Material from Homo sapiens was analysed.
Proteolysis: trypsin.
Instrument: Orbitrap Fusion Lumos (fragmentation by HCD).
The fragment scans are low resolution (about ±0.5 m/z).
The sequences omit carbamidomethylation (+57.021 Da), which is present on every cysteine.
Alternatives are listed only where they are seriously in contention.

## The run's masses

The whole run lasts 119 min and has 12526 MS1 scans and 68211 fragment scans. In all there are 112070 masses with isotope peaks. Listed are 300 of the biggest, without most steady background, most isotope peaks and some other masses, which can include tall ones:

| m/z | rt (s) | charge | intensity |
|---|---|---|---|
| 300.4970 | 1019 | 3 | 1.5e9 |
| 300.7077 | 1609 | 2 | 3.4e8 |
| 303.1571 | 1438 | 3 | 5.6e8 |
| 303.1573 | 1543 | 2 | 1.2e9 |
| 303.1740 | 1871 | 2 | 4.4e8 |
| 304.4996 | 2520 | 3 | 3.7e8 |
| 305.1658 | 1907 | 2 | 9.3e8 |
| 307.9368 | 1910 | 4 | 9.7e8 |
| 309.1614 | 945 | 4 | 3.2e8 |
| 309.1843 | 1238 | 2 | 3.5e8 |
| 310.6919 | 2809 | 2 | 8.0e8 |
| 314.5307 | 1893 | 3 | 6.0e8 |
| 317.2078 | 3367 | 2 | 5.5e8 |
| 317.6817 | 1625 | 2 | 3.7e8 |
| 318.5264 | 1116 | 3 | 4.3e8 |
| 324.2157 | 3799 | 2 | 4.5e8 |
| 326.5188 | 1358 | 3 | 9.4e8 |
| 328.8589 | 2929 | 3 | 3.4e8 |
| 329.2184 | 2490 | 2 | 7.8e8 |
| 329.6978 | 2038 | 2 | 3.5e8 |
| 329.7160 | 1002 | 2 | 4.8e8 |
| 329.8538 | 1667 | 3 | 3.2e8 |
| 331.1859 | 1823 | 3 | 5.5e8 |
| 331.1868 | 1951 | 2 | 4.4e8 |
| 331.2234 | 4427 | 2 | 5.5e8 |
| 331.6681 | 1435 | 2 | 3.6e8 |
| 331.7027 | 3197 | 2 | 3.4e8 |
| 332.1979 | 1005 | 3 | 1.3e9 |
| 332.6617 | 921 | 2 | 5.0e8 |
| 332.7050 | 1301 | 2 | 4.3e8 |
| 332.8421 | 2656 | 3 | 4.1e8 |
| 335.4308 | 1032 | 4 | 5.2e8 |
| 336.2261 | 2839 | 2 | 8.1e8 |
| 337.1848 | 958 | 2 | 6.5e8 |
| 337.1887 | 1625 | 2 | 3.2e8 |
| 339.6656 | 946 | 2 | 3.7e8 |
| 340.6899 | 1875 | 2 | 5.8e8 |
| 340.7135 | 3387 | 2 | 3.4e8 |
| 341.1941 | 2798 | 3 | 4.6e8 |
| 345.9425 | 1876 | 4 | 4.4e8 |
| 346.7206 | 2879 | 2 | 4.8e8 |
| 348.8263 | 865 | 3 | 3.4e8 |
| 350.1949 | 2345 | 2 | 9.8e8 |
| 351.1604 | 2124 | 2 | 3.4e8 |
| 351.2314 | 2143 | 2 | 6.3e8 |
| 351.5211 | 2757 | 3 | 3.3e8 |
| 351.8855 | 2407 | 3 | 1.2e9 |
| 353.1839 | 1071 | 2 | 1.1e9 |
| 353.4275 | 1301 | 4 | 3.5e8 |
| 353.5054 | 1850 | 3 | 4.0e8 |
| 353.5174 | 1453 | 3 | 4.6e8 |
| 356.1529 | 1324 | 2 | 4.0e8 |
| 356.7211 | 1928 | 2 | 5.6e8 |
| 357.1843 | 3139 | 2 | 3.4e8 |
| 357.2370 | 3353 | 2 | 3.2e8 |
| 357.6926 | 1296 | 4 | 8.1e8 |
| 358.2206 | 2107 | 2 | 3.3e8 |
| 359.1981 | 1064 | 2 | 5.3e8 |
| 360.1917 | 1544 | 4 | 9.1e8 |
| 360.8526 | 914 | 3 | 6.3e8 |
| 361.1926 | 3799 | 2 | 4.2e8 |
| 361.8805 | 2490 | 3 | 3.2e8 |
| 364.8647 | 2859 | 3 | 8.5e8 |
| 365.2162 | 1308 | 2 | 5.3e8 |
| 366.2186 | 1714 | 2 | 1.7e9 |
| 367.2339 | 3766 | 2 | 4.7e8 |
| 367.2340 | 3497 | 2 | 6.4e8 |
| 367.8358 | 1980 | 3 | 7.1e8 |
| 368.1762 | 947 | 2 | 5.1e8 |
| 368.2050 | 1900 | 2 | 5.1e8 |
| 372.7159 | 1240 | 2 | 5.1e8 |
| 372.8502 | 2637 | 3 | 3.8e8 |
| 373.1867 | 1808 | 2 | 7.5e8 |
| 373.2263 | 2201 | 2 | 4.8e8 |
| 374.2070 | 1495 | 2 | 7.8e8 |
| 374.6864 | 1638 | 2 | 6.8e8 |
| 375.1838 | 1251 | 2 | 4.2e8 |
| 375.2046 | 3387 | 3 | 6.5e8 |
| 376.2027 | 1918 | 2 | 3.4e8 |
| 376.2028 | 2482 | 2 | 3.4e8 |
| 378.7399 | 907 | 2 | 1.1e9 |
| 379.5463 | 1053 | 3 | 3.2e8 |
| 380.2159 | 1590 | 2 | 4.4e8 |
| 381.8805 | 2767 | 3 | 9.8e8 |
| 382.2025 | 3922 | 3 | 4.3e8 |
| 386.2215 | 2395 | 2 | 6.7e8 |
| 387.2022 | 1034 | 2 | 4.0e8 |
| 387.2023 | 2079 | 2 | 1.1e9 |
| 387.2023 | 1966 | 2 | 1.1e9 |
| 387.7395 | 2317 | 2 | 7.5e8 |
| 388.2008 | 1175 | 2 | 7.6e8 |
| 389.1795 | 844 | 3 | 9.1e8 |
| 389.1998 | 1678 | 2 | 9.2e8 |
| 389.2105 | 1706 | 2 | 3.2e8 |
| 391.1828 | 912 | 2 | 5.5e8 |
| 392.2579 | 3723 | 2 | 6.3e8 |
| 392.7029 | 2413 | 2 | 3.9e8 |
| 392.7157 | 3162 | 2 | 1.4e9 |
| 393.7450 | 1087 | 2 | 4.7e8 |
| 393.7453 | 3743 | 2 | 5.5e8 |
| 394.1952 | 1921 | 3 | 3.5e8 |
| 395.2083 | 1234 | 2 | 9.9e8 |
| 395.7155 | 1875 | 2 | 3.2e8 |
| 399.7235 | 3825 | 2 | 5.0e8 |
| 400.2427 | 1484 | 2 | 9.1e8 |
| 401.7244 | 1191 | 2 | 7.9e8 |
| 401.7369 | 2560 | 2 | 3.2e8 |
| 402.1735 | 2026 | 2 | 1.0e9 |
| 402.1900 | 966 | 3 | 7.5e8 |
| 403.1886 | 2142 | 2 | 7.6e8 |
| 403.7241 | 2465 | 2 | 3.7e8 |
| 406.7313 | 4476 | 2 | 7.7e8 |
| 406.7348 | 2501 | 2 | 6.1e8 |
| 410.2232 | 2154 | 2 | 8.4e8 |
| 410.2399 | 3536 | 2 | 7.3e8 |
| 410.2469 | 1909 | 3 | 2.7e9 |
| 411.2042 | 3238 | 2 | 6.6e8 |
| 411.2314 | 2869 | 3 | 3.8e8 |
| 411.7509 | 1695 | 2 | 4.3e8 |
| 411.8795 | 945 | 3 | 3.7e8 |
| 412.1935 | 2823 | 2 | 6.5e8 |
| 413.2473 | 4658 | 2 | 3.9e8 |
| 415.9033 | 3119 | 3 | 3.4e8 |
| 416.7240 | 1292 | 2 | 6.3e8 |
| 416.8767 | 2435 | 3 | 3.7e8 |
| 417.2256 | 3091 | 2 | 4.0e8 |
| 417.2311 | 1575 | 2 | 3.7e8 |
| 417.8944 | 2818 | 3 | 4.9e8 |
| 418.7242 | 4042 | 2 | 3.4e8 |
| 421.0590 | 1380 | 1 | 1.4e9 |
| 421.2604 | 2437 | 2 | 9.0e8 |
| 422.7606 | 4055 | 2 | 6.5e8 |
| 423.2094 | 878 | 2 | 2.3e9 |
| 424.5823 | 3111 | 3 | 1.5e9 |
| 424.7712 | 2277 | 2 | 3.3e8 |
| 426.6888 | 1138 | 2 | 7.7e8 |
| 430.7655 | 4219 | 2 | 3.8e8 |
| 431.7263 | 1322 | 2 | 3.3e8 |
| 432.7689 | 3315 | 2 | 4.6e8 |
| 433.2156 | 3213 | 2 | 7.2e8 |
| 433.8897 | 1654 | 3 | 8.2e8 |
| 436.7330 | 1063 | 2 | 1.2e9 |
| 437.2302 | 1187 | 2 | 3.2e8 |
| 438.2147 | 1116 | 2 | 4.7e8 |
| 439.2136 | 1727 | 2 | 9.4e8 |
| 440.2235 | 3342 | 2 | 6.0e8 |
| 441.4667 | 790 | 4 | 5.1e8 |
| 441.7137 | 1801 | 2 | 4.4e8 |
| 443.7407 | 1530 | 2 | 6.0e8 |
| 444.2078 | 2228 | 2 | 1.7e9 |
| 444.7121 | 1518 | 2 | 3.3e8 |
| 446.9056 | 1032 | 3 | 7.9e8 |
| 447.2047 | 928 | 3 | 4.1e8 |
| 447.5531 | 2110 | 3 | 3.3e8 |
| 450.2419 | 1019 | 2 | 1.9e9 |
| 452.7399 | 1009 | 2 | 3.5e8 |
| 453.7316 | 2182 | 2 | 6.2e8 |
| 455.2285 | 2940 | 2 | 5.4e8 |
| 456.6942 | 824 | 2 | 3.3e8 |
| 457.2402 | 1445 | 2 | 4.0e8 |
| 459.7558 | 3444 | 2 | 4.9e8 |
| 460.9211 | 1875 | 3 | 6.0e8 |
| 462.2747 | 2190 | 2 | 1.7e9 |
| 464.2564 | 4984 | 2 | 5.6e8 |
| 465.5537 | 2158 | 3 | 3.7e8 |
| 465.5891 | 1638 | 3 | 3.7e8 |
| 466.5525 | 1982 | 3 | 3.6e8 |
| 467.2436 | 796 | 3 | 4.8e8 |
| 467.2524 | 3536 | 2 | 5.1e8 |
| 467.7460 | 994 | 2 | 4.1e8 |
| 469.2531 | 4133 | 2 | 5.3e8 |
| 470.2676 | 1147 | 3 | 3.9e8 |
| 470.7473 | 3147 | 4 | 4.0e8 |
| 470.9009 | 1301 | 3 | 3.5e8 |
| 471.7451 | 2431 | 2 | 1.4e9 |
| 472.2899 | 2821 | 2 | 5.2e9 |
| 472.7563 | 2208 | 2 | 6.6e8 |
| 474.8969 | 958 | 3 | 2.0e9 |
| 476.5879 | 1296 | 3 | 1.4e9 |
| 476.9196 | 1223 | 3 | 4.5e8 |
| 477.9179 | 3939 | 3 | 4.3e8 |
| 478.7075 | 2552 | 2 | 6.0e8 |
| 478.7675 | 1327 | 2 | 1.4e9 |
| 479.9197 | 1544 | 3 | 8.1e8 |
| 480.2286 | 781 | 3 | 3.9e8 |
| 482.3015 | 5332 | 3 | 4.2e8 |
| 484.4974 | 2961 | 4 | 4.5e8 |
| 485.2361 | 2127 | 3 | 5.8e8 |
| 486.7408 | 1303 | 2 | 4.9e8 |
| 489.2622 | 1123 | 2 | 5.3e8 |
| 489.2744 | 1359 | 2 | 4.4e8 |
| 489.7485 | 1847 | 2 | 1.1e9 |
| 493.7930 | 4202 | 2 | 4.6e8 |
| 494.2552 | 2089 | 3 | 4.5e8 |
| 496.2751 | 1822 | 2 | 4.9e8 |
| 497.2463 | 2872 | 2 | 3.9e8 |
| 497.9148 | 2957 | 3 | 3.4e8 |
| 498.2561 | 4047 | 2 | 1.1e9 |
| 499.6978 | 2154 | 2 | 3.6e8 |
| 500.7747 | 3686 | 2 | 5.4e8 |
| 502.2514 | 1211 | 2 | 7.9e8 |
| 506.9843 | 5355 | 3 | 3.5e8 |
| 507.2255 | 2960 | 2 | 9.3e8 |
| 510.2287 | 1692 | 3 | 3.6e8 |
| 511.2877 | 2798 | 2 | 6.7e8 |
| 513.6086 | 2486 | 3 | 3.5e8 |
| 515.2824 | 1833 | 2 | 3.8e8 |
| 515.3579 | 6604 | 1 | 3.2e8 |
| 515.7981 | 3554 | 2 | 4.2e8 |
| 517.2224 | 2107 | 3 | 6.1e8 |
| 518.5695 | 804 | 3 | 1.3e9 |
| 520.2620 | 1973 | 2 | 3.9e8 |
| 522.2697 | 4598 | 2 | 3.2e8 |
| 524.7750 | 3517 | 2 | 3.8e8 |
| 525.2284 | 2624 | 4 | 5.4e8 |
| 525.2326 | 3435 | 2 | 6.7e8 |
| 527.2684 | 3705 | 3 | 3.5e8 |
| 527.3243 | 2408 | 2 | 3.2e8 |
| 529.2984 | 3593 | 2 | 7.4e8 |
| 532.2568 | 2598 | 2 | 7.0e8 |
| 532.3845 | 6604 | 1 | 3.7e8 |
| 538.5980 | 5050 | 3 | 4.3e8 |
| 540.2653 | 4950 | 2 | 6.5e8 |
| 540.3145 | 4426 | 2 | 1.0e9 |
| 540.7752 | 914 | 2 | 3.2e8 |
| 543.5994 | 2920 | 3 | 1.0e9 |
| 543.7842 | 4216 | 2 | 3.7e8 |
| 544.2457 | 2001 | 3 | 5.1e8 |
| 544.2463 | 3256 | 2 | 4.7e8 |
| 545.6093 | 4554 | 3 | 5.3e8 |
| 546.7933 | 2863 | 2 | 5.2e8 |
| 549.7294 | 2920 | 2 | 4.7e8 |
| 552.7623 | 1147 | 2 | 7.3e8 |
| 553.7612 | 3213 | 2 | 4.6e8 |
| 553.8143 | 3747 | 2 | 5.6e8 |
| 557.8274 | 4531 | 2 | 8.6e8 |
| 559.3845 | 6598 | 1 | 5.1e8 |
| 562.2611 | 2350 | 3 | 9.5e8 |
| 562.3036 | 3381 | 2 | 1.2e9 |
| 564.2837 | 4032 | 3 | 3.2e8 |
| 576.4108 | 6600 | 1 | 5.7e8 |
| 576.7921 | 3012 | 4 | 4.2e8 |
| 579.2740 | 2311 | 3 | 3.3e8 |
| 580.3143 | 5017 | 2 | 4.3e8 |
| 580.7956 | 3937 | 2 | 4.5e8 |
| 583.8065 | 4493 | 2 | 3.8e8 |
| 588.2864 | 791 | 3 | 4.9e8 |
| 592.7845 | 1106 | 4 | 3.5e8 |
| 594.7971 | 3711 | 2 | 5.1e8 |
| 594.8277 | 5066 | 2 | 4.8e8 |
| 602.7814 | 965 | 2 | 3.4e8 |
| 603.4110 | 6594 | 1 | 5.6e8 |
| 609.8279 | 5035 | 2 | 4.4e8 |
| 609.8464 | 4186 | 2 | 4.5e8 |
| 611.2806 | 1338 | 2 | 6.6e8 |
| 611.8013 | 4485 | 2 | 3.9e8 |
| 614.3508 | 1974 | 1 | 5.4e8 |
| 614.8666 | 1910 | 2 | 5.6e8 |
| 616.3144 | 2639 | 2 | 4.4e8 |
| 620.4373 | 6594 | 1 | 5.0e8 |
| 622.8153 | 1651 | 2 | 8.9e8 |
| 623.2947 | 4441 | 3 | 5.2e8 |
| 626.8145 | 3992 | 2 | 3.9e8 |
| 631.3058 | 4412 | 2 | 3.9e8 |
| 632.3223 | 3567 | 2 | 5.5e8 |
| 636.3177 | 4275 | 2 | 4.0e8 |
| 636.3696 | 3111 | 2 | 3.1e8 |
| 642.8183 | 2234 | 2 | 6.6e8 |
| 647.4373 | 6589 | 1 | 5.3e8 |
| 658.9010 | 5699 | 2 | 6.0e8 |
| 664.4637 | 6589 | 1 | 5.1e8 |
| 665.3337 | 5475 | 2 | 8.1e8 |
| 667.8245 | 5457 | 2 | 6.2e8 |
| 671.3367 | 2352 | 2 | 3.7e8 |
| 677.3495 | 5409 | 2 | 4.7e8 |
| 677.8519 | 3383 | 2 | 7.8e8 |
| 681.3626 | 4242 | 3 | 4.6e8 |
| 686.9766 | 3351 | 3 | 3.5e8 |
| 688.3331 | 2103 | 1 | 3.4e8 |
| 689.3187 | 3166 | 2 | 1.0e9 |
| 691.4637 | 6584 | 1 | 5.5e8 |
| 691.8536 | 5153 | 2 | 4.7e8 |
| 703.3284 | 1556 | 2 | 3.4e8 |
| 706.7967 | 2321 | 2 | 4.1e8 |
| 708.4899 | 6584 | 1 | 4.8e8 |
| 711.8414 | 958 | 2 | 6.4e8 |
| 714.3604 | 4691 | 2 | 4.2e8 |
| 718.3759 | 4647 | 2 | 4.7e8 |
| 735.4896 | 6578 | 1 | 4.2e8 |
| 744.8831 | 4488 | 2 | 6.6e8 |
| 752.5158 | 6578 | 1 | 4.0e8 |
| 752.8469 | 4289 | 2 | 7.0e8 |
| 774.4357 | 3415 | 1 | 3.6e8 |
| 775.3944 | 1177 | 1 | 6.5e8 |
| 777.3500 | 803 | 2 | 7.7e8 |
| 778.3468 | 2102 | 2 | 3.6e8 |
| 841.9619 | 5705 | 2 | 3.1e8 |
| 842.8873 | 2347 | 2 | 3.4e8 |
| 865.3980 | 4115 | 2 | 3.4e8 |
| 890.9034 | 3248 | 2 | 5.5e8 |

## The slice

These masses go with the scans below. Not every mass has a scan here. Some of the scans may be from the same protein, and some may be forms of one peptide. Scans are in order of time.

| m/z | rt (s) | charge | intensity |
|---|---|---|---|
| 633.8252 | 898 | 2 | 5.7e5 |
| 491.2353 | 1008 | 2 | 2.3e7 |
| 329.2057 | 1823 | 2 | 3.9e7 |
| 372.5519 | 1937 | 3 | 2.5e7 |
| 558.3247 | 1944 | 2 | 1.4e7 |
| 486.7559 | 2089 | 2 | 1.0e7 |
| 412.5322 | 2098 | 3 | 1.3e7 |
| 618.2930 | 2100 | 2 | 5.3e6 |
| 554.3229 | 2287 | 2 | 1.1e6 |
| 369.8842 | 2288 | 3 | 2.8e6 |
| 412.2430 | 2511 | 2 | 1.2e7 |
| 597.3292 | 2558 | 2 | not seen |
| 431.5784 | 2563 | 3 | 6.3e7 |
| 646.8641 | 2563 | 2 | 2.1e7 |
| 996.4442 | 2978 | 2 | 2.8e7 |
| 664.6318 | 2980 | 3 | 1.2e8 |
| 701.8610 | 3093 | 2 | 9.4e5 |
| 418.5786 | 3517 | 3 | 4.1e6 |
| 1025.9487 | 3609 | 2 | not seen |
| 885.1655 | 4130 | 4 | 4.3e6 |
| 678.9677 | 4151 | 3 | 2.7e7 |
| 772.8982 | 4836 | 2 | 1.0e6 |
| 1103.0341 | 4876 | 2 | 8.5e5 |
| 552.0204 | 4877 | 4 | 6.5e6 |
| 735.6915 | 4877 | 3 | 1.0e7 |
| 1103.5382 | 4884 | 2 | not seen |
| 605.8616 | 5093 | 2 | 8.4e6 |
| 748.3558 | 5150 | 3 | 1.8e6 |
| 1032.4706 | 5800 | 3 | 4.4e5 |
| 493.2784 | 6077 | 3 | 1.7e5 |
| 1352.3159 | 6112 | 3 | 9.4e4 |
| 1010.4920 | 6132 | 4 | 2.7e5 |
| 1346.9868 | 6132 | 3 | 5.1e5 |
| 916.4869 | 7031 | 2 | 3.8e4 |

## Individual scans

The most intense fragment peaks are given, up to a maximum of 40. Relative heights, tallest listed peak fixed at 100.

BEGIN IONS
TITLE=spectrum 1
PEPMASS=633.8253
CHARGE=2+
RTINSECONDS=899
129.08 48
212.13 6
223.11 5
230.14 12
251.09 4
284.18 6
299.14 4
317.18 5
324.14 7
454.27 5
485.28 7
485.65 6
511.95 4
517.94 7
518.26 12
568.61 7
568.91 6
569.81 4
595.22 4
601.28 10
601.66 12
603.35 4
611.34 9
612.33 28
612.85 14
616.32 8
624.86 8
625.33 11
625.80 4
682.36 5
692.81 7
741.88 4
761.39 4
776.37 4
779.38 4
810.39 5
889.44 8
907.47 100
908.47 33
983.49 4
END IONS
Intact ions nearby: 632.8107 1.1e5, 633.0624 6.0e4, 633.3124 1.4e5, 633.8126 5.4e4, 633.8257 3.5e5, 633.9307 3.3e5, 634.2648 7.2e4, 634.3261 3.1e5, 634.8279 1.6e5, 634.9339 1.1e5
Interpreted peaks: no assignments
Proposed sequence: unidentified

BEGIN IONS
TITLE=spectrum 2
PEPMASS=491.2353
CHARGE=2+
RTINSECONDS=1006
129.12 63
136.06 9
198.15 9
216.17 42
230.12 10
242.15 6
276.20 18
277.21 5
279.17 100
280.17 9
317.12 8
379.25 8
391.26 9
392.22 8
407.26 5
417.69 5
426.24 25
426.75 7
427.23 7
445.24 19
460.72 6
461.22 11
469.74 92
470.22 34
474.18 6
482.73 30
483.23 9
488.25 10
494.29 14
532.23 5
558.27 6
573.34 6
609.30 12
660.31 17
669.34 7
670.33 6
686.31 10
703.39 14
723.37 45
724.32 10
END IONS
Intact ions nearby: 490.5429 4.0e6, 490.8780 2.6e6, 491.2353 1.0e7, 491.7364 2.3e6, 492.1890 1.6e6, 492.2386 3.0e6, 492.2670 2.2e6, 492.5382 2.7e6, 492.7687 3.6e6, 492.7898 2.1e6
Interpreted peaks: 136.06 [immonium Y], 242.15 [b2-NH3+], 279.17 [y2+], 407.26 [y3+], 426.24 [y7++], 470.22 [b4-H2O+], 488.25 [b4+], 494.29 [y4+], 558.27 [b5-NH3+], 609.30 [y5+], 686.31 [b6-NH3+], 703.39 [b6+], 723.37 [y6+], 724.32 [y6+ isotope]
Proposed sequence: [Carbamyl]-SKNDSKPY
Probability correct: 0.85
Alternatives: other, probability 0.15

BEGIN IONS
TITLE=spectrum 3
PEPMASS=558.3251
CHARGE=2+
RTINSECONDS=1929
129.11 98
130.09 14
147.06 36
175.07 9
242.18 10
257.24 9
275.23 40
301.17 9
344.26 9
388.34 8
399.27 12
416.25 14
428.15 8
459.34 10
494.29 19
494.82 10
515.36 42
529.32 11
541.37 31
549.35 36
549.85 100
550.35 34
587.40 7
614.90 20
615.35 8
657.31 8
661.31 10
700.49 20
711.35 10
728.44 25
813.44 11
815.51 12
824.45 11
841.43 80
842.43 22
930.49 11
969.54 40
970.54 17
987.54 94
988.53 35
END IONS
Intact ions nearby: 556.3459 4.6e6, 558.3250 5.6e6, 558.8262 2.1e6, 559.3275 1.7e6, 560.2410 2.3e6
Interpreted peaks: 129.11 [y1-H2O+], 147.06 [y1+], 257.24 [b2+], 275.23 [y2+], 388.34 [y3+], 494.29 [y8++], 549.35 [prec-H2O++], 711.35 [b6-NH3+], 728.44 [b6+], 813.44 [a7+], 824.45 [b7-NH3+], 841.43 [b7+], 969.54 [b8+], 987.54 [y8+], 988.53 [y8+ isotope]
Proposed sequence: KQRESVLQK
Probability correct: 0.40
Alternatives: GAEITGKAIQK, probability 0.30; other, probability 0.30
Different peptides fit this precursor.

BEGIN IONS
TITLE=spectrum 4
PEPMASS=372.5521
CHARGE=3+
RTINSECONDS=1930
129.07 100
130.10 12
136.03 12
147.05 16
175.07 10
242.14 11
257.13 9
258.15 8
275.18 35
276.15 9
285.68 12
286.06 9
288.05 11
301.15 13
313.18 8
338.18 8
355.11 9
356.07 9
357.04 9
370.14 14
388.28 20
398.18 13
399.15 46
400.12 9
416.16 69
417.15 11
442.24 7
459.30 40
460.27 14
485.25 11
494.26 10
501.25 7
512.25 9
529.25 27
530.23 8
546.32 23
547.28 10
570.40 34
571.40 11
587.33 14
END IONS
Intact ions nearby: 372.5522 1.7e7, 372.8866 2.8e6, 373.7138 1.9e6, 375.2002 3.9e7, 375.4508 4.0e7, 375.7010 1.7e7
Interpreted peaks: 129.07 [b2+], 147.05 [y1+], 257.13 [y2-H2O+], 275.18 [y2+], 388.28 [y3+], 442.24 [y4-NH3+], 459.30 [y4+], 460.27 [y4+ isotope], 485.25 [b10++ or y9-H2O++], 494.26 [y9++], 501.25 [a6+], 529.25 [b6+], 530.23 [b6+ isotope], 587.33 [y5+]
Proposed sequence: GAEITGKAIQK
Probability correct: 0.99

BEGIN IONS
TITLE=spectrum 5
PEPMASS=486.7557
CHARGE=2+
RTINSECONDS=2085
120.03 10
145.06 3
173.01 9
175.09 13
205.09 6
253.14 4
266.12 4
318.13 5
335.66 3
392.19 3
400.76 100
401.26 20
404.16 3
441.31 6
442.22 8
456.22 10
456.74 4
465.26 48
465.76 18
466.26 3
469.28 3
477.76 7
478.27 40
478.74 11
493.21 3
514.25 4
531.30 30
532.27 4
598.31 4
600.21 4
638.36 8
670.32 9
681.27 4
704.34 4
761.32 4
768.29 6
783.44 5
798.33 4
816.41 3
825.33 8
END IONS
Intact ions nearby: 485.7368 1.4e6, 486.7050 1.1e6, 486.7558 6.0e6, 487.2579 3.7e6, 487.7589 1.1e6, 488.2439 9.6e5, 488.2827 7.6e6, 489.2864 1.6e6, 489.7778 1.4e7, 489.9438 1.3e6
Interpreted peaks: 145.06 [a1+], 173.01 [b1+], 175.09 [y1+], 266.12 [y4++], 318.13 [y2-NH3+], 400.76 [y6++], 442.22 [b3+], 477.76 [prec-H2O++], 478.74 [prec-NH3++], 514.25 [y4-NH3+], 531.30 [y4+], 532.27 [y4+ isotope], 638.36 [b5+], 670.32 [y5-NH3+], 783.44 [y6-NH3+], 798.33 [b6+]
Proposed sequence: [Carbamyl]-EIRPVCR
Probability correct: 0.85
Alternatives: other, probability 0.15

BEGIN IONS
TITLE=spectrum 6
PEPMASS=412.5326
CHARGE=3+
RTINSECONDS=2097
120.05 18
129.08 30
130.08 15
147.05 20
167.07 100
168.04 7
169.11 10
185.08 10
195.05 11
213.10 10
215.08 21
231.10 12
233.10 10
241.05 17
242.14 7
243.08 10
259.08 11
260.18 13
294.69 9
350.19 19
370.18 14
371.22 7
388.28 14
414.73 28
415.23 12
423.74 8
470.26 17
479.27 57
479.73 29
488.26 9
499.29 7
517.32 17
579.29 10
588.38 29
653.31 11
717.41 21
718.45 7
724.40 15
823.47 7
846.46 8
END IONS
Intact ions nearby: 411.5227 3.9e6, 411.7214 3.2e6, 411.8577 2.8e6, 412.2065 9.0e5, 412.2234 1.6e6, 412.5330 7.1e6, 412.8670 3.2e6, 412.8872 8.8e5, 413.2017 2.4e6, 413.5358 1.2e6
Interpreted peaks: 129.08 [y1-H2O+], 147.05 [y1+], 233.10 [a2+], 243.08 [b2-H2O+], 260.18 [y2+], 294.69 [y5++], 350.19 [y6-H2O++], 388.28 [y3+], 414.73 [y7-H2O++], 423.74 [y7++], 479.27 [y8-H2O++], 488.26 [y8++], 499.29 [y4-H2O+], 517.32 [y4+], 588.38 [y5+], 717.41 [y6+], 718.45 [y6+ isotope], 846.46 [y7+]
Proposed sequence: EMEEEAEKLK
Probability correct: 0.99

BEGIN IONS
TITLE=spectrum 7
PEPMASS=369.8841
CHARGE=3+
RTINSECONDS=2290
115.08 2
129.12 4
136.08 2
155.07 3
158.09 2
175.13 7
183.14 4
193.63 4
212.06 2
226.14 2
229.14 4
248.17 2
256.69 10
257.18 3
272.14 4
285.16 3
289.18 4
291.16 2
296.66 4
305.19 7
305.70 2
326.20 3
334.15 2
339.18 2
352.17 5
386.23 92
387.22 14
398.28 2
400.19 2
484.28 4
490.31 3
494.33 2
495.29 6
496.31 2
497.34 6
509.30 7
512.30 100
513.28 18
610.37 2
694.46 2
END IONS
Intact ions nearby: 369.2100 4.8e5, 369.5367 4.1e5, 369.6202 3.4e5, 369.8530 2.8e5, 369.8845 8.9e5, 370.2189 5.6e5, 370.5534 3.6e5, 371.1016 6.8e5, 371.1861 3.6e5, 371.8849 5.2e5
Interpreted peaks: 158.09 [y1-NH3+], 175.13 [y1+], 193.63 [y4++], 256.69 [b4++], 257.18 [a2+], 272.14 [y3-NH3+], 285.16 [b2+], 289.18 [y3+], 305.19 [b5++], 386.23 [y4+], 387.22 [y4+ isotope], 398.28 [b3+], 484.28 [a4+], 490.31 [y9++], 495.29 [b4-NH3+], 496.31 [b4-NH3+ isotope], 512.30 [b4+], 513.28 [b4+ isotope]
Proposed sequence: QRINPLPGGR
Probability correct: 0.99

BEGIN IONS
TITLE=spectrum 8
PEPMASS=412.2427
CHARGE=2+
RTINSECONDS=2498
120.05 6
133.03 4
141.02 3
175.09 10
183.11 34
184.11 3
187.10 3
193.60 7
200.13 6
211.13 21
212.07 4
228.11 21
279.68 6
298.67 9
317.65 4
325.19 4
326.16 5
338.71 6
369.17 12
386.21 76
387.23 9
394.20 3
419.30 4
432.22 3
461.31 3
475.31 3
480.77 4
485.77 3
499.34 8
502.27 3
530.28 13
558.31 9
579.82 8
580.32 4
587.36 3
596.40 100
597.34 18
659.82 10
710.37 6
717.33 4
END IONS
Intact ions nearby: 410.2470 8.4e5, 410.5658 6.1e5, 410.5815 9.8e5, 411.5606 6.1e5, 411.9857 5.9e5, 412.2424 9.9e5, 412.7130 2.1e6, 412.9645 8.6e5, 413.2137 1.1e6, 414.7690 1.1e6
Compared with scan 7, this peptide measures about 284.16 Da lighter. The peaks in common include that scan's y1+, y4+ and y4++. Shifted by that mass: that scan's b4+ to 228.11 (b2+ here).
Interpreted peaks: 175.09 [y1+], 193.60 [y4++], 200.13 [a2+], 211.13 [b2-NH3+], 228.11 [b2+], 298.67 [y6++], 325.19 [b3+], 369.17 [y4-NH3+], 386.21 [y4+], 387.23 [y4+ isotope], 499.34 [y5+], 596.40 [y6+], 597.34 [y6+ isotope], 710.37 [y7+]
Proposed sequence: INPLPGGR
Probability correct: 0.99

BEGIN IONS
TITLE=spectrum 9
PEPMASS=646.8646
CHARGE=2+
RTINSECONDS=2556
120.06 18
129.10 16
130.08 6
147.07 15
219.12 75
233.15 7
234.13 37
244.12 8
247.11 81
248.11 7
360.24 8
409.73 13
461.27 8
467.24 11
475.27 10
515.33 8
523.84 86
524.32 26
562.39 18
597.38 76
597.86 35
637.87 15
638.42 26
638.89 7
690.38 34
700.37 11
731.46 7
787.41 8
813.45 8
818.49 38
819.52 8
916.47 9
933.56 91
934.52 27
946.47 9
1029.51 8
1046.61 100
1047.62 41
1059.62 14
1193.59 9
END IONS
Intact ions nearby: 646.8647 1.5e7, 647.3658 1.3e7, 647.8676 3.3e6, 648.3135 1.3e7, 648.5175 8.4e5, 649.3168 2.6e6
Interpreted peaks: 120.06 [immonium F], 129.10 [y1-H2O+], 147.07 [y1+], 219.12 [a2+], 234.13 [y2+], 247.11 [b2+], 360.24 [b3+], 409.73 [y7++], 461.27 [y4+], 467.24 [y8++], 475.27 [b4+], 523.84 [y9++], 562.39 [y5+], 597.38 [y10++], 637.87 [prec-H2O++], 690.38 [y6+], 731.46 [b6+], 818.49 [y7+], 819.52 [y7+ isotope], 916.47 [y8-NH3+], 933.56 [y8+], 934.52 [y8+ isotope], 946.47 [b8+], 1029.51 [y9-NH3+], 1046.61 [y9+], 1047.62 [y9+ isotope], 1059.62 [b9+], 1193.59 [y10+]
Proposed sequence: VFIDKQTNLSK
Probability correct: 0.99

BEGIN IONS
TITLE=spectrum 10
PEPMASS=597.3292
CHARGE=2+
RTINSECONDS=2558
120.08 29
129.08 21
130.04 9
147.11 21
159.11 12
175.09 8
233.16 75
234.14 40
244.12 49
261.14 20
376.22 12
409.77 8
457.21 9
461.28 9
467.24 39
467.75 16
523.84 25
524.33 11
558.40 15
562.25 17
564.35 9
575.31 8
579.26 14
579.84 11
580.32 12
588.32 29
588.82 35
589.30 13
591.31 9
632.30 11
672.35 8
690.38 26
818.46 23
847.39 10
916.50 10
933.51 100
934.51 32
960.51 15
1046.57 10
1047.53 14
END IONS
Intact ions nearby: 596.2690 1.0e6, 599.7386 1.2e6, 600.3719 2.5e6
Compared with scan 9, this peptide measures about 99.07 Da lighter. Recurring here: scan 9's y5+, y6+, y7+, y7++, y8+, y8++, y9+ and y9++. Moved by the same mass: that scan's b3+ to 261.14 (b2+ here), b4+ to 376.22 (b3+ here), b6+ to 632.30 (b5+ here), b8+ to 847.39 (b7+ here), b9+ to 960.51 (b8+ here).
Interpreted peaks: 129.08 [y1-H2O+], 147.11 [y1+], 233.16 [a2+], 234.14 [y2+], 261.14 [b2+], 376.22 [b3+], 409.77 [y7++], 461.28 [y4+], 467.24 [y8++], 523.84 [y9++], 562.25 [y5+], 588.32 [prec-H2O++], 632.30 [b5+], 672.35 [y6-H2O+], 690.38 [y6+], 818.46 [y7+], 847.39 [b7+], 916.50 [y8-NH3+], 933.51 [y8+], 934.51 [y8+ isotope], 960.51 [b8+], 1046.57 [y9+], 1047.53 [b9+]
Proposed sequence: FIDKQTNLSK
Probability correct: 0.99

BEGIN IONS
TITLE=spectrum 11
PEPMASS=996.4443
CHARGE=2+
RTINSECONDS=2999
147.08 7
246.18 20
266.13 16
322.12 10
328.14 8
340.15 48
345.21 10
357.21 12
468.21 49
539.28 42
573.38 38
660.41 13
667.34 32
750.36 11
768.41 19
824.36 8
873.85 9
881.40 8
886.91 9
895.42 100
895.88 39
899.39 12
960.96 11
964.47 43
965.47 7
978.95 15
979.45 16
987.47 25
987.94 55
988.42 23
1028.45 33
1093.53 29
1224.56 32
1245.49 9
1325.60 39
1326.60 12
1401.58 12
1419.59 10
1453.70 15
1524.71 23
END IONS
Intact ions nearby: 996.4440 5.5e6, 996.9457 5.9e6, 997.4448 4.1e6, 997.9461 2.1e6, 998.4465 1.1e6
Interpreted peaks: 147.08 [y1+], 246.18 [y2+], 322.12 [b3-H2O+], 340.15 [b3+], 345.21 [y3+], 468.21 [b4+], 539.28 [b5+], 573.38 [y5+], 660.41 [y6+], 667.34 [b6+], 750.36 [b7-H2O+], 768.41 [b7+], 824.36 [b15++], 873.85 [b16++], 881.40 [b8-H2O+], 895.42 [y16++], 899.39 [b8+], 960.96 [y17++], 964.47 [y9+], 965.47 [y9+ isotope], 987.47 [prec-H2O++], 1028.45 [b9+], 1093.53 [y10+], 1224.56 [y11+], 1245.49 [b11+], 1325.60 [y12+], 1326.60 [y12+ isotope], 1401.58 [b13-H2O+], 1419.59 [b13+], 1453.70 [y13+], 1524.71 [y14+]
Proposed sequence: AMHQAQTMEGCSSPMVVK
Probability correct: 0.99

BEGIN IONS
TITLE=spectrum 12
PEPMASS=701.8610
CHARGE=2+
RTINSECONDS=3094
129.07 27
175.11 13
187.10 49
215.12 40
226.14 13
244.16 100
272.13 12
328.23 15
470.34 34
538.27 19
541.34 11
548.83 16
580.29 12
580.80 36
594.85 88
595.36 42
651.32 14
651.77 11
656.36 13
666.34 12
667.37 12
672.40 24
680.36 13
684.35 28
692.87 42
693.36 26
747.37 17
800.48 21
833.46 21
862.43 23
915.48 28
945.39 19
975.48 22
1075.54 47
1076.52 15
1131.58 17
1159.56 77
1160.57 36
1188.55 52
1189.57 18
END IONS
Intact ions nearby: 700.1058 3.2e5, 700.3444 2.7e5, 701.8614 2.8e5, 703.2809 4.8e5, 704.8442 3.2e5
Interpreted peaks: 129.07 [y1-H2O+], 187.10 [a2+], 215.12 [b2+], 226.14 [y2-H2O+], 244.16 [y2+], 328.23 [b3+], 470.34 [b4-H2O+], 538.27 [y9++], 580.29 [b10++], 594.85 [y10++], 651.32 [y11++], 672.40 [y6+], 692.87 [prec-H2O++], 800.48 [y7+], 915.48 [y8+], 1075.54 [y9+], 1076.52 [y9+ isotope], 1131.58 [a10+], 1159.56 [b10+], 1160.57 [b10+ isotope], 1188.55 [y10+], 1189.57 [y10+ isotope]
Proposed sequence: TILCDKFSGHPK
Probability correct: 0.99

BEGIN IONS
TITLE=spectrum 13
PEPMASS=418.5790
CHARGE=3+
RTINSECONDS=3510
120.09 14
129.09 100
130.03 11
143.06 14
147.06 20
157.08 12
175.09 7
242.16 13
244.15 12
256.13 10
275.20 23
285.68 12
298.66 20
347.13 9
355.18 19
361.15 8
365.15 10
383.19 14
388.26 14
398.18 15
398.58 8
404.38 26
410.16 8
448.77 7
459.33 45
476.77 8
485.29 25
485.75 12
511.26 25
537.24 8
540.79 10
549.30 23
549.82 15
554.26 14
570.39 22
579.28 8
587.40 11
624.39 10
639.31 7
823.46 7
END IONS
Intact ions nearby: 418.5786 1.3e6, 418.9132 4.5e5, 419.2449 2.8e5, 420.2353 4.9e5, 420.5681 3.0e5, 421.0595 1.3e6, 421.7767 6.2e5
Interpreted peaks: no assignments
Proposed sequence: no confident match

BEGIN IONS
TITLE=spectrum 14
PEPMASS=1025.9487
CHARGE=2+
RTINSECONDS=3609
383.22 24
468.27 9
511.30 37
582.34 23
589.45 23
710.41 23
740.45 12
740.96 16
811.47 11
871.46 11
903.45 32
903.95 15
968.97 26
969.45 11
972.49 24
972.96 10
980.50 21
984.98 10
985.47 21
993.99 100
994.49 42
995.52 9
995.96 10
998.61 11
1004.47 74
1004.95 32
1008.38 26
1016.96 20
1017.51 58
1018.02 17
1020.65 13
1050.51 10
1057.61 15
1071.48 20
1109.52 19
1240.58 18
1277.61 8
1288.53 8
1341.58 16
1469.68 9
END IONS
Interpreted peaks: 383.22 [b3+], 511.30 [b4+], 582.34 [b5+], 589.45 [y5+], 710.41 [b6+], 811.47 [b7+], 903.45 [y16++ or b16++], 968.97 [y17++], 980.50 [y9+], 1016.96 [prec-H2O++], 1071.48 [b9+], 1109.52 [y10+], 1240.58 [y11+], 1288.53 [b11+], 1341.58 [y12+], 1469.68 [y13+]
Proposed sequence: [Carbamyl]-AMHQAQTMEGCSSPM[Oxidation]VVK
Probability correct: 0.90

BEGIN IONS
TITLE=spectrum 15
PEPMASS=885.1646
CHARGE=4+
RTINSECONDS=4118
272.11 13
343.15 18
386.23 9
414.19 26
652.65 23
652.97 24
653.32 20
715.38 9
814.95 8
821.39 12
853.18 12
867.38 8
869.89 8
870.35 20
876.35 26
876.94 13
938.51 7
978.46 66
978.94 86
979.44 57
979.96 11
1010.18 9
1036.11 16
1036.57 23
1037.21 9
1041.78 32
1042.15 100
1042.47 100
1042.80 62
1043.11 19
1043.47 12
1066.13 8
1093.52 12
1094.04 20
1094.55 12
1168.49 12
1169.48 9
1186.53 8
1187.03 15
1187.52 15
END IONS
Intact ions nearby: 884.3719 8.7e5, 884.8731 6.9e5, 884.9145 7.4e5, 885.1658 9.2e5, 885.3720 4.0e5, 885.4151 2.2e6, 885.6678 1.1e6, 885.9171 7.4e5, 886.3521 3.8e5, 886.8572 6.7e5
Interpreted peaks: 272.11 [b3+], 343.15 [b4+], 386.23 [a5+], 414.19 [b5+], 652.97 [y18+++], 715.38 [y13++], 814.95 [y15++], 938.51 [a10+], 978.94 [y18++], 1010.18 [b20-H2O++], 1042.15 [y29+++], 1042.80 [y19++], 1093.52 [y20++], 1186.53 [y22++]
Proposed sequence: AAEAAPPTQEAQGETEPTEQAPDALEQAADTSRR as its M+1 isotope
Probability correct: 0.85
Alternatives: other, probability 0.15

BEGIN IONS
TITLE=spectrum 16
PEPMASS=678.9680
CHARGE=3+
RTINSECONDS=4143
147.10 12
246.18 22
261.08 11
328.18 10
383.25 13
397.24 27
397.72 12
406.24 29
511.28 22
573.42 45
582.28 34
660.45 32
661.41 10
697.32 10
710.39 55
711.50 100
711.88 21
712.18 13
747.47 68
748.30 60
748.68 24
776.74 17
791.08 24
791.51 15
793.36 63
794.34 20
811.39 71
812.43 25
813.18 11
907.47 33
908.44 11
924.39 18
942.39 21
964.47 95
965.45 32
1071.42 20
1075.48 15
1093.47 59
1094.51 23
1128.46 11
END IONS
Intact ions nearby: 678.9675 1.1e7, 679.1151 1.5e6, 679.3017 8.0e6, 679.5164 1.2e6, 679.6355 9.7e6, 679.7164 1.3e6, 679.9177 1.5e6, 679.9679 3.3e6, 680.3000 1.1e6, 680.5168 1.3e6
Relative to scan 14, the neutral mass is about 16.00 Da lighter. Recurring here: scan 14's b3+, b4+, b5+, b6+, b7+ and b9+. Moved by the same mass: that scan's y5+ to 573.42, y9+ to 964.47, y10+ to 1093.47.
Interpreted peaks: 147.10 [y1+], 246.18 [y2+], 328.18 [y3-NH3+], 383.25 [b3+], 406.24 [b7++], 511.28 [b4+], 573.42 [y5+], 582.28 [b5+], 660.45 [y6+], 661.41 [y6+ isotope], 710.39 [b6+], 747.47 [y7+], 793.36 [b7-H2O+], 811.39 [b7+], 812.43 [b7+ isotope], 907.47 [y8+], 908.44 [y8+ isotope], 924.39 [b8-H2O+], 942.39 [b8+], 964.47 [y9+], 965.45 [y9+ isotope], 1071.42 [b9+], 1075.48 [y10-H2O+], 1093.47 [y10+], 1094.51 [y10+ isotope], 1128.46 [b10+]
Proposed sequence: [Carbamyl]-AMHQAQTMEGCSSPMVVK
Probability correct: 0.80
Alternatives: other, probability 0.20

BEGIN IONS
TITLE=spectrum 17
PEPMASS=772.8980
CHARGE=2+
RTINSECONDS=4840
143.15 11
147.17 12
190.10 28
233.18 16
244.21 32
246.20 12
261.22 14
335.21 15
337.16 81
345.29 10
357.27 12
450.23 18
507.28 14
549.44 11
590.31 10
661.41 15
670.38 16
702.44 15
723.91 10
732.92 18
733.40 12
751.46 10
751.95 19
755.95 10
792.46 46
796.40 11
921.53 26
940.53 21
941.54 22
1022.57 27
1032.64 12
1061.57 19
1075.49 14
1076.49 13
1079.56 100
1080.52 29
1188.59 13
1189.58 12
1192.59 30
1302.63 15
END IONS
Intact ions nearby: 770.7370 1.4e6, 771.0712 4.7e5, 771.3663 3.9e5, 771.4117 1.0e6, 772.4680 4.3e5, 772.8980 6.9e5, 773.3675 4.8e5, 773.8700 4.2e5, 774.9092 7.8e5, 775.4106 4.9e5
Compared with scan 12, this peptide measures about 142.07 Da heavier. The peaks in common include that scan's y9+ and y10+. Moved by the same mass: that scan's b2+ to 357.27 (b3+ here).
Interpreted peaks: 143.15 [b1+], 147.17 [y1+], 244.21 [y2+ or b2+], 337.16 [y6++], 357.27 [b3+], 507.28 [y5-H2O+], 1075.49 [y9+], 1079.56 [a9+], 1188.59 [y10+]
Proposed sequence: [Carbamyl]-VTILCDKFSGHPK
Probability correct: 0.85
Alternatives: other, probability 0.15

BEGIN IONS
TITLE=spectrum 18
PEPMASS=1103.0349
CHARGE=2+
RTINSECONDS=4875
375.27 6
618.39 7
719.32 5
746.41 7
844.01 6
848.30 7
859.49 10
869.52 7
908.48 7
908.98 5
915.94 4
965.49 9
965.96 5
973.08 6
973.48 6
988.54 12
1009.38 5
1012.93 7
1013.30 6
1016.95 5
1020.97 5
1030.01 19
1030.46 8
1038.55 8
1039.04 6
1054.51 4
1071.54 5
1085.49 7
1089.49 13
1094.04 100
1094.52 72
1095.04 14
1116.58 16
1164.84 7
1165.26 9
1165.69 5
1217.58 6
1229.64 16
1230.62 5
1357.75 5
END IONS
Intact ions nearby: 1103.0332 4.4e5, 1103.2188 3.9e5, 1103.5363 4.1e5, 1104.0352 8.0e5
Relative to scan 6, the neutral mass is about 969.48 Da heavier. Moved by the same mass, divided by the ion's charge: scan 6's y1+ to 1116.58 (y9+ here), y2+ to 1229.64 (y10+ here), y3+ to 1357.75 (y11+ here), y7++ to 908.48 (y15++ here), y8++ to 973.08 (y16++ here).
Interpreted peaks: 375.27 [y3+], 618.39 [y5+], 719.32 [b6+], 746.41 [y6+], 844.01 [y14++], 848.30 [b7+], 859.49 [y7+], 908.48 [y15++], 915.94 [b15++], 965.49 [b16++], 973.08 [y16++], 988.54 [y8+], 1038.55 [y17++], 1071.54 [b9-H2O+], 1089.49 [b9+], 1094.04 [prec-H2O++], 1116.58 [y9+], 1217.58 [b10+], 1229.64 [y10+], 1230.62 [y10+ isotope], 1357.75 [y11+]
Proposed sequence: EMEEEAEKLKELQNEVEK
Probability correct: 0.99

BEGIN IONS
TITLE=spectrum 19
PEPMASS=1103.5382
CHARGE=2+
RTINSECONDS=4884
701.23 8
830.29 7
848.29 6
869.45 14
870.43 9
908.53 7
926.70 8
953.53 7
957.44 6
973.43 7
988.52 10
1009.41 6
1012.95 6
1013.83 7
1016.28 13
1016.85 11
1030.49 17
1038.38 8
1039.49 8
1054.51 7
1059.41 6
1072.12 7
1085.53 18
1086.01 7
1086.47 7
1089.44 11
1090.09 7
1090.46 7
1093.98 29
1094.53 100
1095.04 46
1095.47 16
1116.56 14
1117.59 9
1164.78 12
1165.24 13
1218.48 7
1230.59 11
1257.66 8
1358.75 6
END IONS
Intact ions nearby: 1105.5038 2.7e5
Interpreted peaks: 701.23 [b6-H2O+], 830.29 [b7-H2O+], 848.29 [b7+], 908.53 [y15++], 988.52 [y8+], 1038.38 [y17++], 1089.44 [b9+], 1093.98 [prec-H2O++], 1116.56 [y9+], 1117.59 [y9+ isotope]
Proposed sequence: EMEEEAEKLKELQNEVEK as its M+1 isotope
Probability correct: 0.85
Alternatives: other, probability 0.15

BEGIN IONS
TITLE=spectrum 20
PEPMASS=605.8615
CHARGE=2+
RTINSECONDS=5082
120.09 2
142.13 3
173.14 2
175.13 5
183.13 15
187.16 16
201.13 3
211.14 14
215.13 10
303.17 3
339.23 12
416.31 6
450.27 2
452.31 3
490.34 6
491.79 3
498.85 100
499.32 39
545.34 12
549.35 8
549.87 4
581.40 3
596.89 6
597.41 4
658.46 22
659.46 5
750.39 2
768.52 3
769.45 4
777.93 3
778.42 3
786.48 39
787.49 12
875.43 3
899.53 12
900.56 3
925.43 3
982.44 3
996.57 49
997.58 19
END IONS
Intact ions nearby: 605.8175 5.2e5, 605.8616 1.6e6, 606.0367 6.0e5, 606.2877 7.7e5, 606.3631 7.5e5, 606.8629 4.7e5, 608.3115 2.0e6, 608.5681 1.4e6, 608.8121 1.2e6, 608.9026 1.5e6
Interpreted peaks: 175.13 [y1+], 187.16 [a2+], 215.13 [b2+], 303.17 [y2+], 416.31 [y3+], 450.27 [y7++], 498.85 [y8++], 545.34 [y4+], 549.35 [y9++], 596.89 [prec-H2O++], 658.46 [y5+], 659.46 [y5+ isotope], 768.52 [y6-H2O+], 769.45 [y6-NH3+], 778.42 [b7-NH3+], 786.48 [y6+], 787.49 [y6+ isotope], 899.53 [y7+], 900.56 [y7+ isotope], 996.57 [y8+], 997.58 [y8+ isotope]
Proposed sequence: LTPLQLEIQR
Probability correct: 0.99

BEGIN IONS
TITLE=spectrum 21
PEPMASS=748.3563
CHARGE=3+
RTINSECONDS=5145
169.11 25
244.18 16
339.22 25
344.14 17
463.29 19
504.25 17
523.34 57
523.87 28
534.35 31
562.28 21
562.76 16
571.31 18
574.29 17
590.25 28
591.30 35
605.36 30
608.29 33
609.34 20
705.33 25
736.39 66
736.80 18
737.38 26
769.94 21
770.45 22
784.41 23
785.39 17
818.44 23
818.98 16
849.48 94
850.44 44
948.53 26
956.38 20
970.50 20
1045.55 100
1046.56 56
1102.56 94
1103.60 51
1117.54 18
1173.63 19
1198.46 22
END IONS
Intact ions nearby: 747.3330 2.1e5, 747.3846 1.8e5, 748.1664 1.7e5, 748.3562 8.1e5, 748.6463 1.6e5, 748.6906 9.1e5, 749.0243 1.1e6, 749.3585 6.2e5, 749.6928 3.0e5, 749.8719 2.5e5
Interpreted peaks: 504.25 [b4-NH3+], 523.34 [y9++], 562.28 [b11-H2O++], 571.31 [b11++], 590.25 [b5-H2O+], 605.36 [y5+], 608.29 [b5+], 705.33 [b6+], 736.39 [y6+], 769.94 [y15++], 784.41 [b7-H2O+], 818.44 [y16++], 849.48 [y7+], 850.44 [y7+ isotope], 948.53 [y8+], 956.38 [b9+], 1045.55 [y9+], 1046.56 [y9+ isotope], 1102.56 [y10+], 1103.60 [y10+ isotope], 1173.63 [y11+], 1198.46 [b12+]
Proposed sequence: QM[Oxidation]NMSPPPGNAGPVIMSIEEK
Probability correct: 0.55
Alternatives: QMNM[Oxidation]SPPPGNAGPVIMSIEEK, probability 0.45
Too few site-determining ions to place the modification firmly.

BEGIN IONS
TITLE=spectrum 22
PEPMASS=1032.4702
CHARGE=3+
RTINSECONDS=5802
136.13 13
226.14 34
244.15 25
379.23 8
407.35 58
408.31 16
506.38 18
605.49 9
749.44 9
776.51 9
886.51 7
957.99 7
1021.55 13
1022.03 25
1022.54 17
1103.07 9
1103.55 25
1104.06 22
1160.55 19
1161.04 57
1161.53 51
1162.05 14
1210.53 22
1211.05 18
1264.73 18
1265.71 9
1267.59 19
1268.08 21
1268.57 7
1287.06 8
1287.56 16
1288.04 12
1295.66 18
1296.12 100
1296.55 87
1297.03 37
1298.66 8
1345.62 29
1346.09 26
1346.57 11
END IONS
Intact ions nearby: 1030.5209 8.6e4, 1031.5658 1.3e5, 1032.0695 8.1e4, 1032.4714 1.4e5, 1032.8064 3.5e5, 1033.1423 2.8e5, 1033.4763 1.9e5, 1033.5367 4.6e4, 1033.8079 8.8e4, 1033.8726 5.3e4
Interpreted peaks: 136.13 [immonium Y], 226.14 [b2-H2O+], 244.15 [b2+], 379.23 [a3+], 407.35 [b3+], 408.31 [b3+ isotope], 506.38 [b4+], 749.44 [y7+], 776.51 [b7+], 886.51 [y8+], 1021.55 [y19++], 1103.07 [y20++], 1160.55 [y21++], 1210.53 [y22++], 1295.66 [y24++]
Proposed sequence: [Carbamyl]-SIYVGNVDYGATAEELEAHFHGCGSVNR
Probability correct: 0.40
Alternatives: other, probability 0.60

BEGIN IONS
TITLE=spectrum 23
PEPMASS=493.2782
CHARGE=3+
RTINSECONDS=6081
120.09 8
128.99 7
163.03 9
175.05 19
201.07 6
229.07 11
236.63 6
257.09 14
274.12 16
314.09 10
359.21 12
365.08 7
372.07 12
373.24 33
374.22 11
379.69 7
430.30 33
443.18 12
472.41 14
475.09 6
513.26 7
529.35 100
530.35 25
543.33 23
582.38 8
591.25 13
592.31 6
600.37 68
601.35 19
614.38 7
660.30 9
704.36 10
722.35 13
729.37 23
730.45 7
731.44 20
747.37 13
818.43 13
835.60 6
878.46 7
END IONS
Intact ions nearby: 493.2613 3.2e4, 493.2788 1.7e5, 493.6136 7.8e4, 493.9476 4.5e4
Interpreted peaks: 128.99 [y1-H2O+], 201.07 [b2+], 236.63 [y4++], 314.09 [b3+], 359.21 [y3+], 373.24 [a4+], 430.30 [b8-H2O++ or y7-H2O++], 472.41 [y4+], 601.35 [y5+ or b6+]
Proposed sequence: VTLSSLM[Oxidation]EELVLK
Probability correct: 0.99

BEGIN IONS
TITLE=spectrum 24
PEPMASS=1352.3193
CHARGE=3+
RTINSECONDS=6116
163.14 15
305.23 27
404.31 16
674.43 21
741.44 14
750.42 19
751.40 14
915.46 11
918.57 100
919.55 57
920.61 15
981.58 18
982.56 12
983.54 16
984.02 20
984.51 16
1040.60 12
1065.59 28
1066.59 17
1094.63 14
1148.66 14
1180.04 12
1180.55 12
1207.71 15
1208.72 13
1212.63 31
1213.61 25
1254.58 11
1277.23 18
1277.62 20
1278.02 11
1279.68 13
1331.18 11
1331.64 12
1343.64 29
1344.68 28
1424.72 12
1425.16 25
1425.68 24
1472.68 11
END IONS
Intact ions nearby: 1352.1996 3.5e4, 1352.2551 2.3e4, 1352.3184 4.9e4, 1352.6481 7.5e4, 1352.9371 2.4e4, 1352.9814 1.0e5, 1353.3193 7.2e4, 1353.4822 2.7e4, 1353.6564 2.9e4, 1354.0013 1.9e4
Interpreted peaks: 305.23 [y3+], 404.31 [y4+], 674.43 [y7+], 750.42 [b8-H2O+], 915.46 [b9+], 918.57 [y9+], 919.55 [y9+ isotope], 1065.59 [y10+], 1066.59 [y10+ isotope], 1212.63 [y11+], 1213.61 [y11+ isotope], 1343.64 [y12+], 1344.68 [y12+ isotope], 1424.72 [b13-NH3+]
Proposed sequence: EGPEGANLFIYHLPQEFGDQDLLQMFM[Oxidation]PFGNVVSAK
Probability correct: 0.60
Alternatives: other, probability 0.40

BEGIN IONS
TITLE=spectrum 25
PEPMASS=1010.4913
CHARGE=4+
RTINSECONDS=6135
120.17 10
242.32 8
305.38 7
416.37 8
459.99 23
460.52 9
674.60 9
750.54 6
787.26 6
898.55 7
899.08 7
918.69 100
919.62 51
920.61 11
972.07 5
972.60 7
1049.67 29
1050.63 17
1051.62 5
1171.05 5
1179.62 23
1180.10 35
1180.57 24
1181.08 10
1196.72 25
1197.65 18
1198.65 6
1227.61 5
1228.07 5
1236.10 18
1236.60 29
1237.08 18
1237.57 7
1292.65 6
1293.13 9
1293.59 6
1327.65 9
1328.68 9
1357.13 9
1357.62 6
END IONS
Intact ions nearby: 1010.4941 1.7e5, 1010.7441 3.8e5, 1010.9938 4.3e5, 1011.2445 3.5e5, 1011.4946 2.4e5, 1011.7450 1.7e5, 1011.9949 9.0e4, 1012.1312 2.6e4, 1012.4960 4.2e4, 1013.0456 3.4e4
Interpreted peaks: 120.17 [immonium F], 305.38 [y3+], 459.99 [y9++], 674.60 [y7+], 750.54 [b8-H2O+], 918.69 [y9+], 919.62 [y9+ isotope], 972.07 [b17++], 1049.67 [y10+], 1050.63 [y10+ isotope], 1179.62 [b21++ or y11-NH3+], 1196.72 [y11+], 1197.65 [y11+ isotope], 1236.10 [b22++], 1292.65 [b23++], 1327.65 [y12+], 1357.13 [b24++]
Proposed sequence: EGPEGANLFIYHLPQEFGDQDLLQMFMPFGNVVSAK
Probability correct: 0.90

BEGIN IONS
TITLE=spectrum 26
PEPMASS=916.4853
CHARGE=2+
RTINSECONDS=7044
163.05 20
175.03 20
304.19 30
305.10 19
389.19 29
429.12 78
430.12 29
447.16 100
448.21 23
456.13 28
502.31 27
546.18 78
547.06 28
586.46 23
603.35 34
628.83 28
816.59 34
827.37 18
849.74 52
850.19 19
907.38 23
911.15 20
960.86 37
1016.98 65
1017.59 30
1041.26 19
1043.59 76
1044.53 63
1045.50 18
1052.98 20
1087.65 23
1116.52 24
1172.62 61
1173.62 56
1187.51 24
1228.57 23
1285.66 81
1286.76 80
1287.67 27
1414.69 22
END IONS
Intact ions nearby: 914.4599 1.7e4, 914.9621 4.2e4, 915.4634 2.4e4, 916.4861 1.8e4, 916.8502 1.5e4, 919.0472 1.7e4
Interpreted peaks: 175.03 [b1+ or y1+], 389.19 [y3+], 502.31 [y4+], 603.35 [y5+], 816.59 [y7+], 907.38 [prec-H2O++], 1043.59 [y10+], 1044.53 [y10+ isotope], 1172.62 [y11+], 1173.62 [y11+ isotope], 1285.66 [y12+], 1286.76 [y12+ isotope]
Proposed sequence: [Carbamyl]-MDTGVIEGGLNVTLTIR
Probability correct: 0.60
Alternatives: other, probability 0.40

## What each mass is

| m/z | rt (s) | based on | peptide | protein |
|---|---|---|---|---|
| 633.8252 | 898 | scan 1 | unlabelled | - |
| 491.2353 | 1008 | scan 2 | [Carbamyl]-SKNDSKPY | CELF1 (or a close relative) |
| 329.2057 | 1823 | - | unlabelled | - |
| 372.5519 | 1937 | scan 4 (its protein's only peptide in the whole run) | GAEITGKAIQK | SPART (rests on one peptide) |
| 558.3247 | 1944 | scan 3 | KQRESVLQK (only a guess) | - |
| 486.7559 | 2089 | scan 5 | [Carbamyl]-EIRPVCR | DDX39B |
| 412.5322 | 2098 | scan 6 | EMEEEAEKLK | PABPN1 (or a close relative) |
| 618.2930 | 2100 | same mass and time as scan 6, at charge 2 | EMEEEAEKLK | PABPN1 (or a close relative) |
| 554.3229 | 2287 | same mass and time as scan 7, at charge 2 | QRINPLPGGR | CCAR2 |
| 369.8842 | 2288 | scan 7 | QRINPLPGGR | CCAR2 |
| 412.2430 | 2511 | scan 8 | INPLPGGR | CCAR2 |
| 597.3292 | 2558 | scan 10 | FIDKQTNLSK | CELF1 (or a close relative) |
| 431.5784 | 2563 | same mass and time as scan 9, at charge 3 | VFIDKQTNLSK | CELF1 (or a close relative) |
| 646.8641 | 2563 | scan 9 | VFIDKQTNLSK | CELF1 (or a close relative) |
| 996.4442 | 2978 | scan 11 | AMHQAQTMEGCSSPMVVK | CELF1 |
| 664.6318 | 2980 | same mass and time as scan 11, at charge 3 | AMHQAQTMEGCSSPMVVK | CELF1 |
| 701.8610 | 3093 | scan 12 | TILCDKFSGHPK | PABPN1 (or a close relative) |
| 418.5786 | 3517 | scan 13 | unlabelled | - |
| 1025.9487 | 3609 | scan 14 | [Carbamyl]-AMHQAQTMEGCSSPM[Oxidation]VVK | CELF1 |
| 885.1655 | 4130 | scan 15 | AAEAAPPTQEAQGETEPTEQAPDALEQAADTSRR as its M+1 isotope | CCAR2 |
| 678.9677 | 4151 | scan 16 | [Carbamyl]-AMHQAQTMEGCSSPMVVK (uncertain) | CELF1, if the peptide is right |
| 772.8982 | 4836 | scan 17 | [Carbamyl]-VTILCDKFSGHPK | PABPN1 (or a close relative) |
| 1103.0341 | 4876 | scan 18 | EMEEEAEKLKELQNEVEK | PABPN1 (or a close relative) |
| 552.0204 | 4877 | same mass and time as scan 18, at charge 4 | EMEEEAEKLKELQNEVEK | PABPN1 (or a close relative) |
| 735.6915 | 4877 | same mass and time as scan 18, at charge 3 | EMEEEAEKLKELQNEVEK | PABPN1 (or a close relative) |
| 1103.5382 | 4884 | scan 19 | EMEEEAEKLKELQNEVEK as its M+1 isotope | PABPN1 (or a close relative) |
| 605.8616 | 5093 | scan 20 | LTPLQLEIQR | CCAR2 |
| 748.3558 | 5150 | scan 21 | QM[Oxidation]NMSPPPGNAGPVIMSIEEK (site uncertain) | PABPN1 (or a close relative) |
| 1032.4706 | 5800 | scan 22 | [Carbamyl]-SIYVGNVDYGATAEELEAHFHGCGSVNR (only a guess) | PABPN1 (or a close relative), if the peptide is right |
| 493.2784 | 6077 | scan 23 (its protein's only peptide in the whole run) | VTLSSLM[Oxidation]EELVLK | TTN (rests on one peptide) |
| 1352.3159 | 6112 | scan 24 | EGPEGANLFIYHLPQEFGDQDLLQMFM[Oxidation]PFGNVVSAK (uncertain) | CELF1, if the peptide is right |
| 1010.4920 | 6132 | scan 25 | EGPEGANLFIYHLPQEFGDQDLLQMFMPFGNVVSAK | CELF1 |
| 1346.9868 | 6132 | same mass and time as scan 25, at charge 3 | EGPEGANLFIYHLPQEFGDQDLLQMFMPFGNVVSAK | CELF1 |
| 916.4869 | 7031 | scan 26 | [Carbamyl]-MDTGVIEGGLNVTLTIR (uncertain) | PCBP2, if the peptide is right |

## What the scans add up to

- Scans 2, 9, 10, 11, 14 and 25: 5 peptides of CUGBP Elav-like family member 1 (CELF1, Q92879). These scans cover residues 167-184, 396-442 and 479-486 of its 486 residues. 3 of the peptides could also come from a close relative. Scans 16 and 24 may belong here too.
- Scans 6, 12, 17, 18, 19 and 21: 5 peptides of Polyadenylate-binding protein 2 (PABPN1, Q86U42). These scans cover residues 128-166 and 201-213 of its 306 residues. Each could also come from a close relative. Scan 22 may belong here too.
- Scans 7, 8, 15 and 20: 4 peptides of Cell cycle and apoptosis regulator protein 2 (CCAR2, Q8N163). These scans cover residues 7-16, 447-480 and 896-905 of its 923 residues.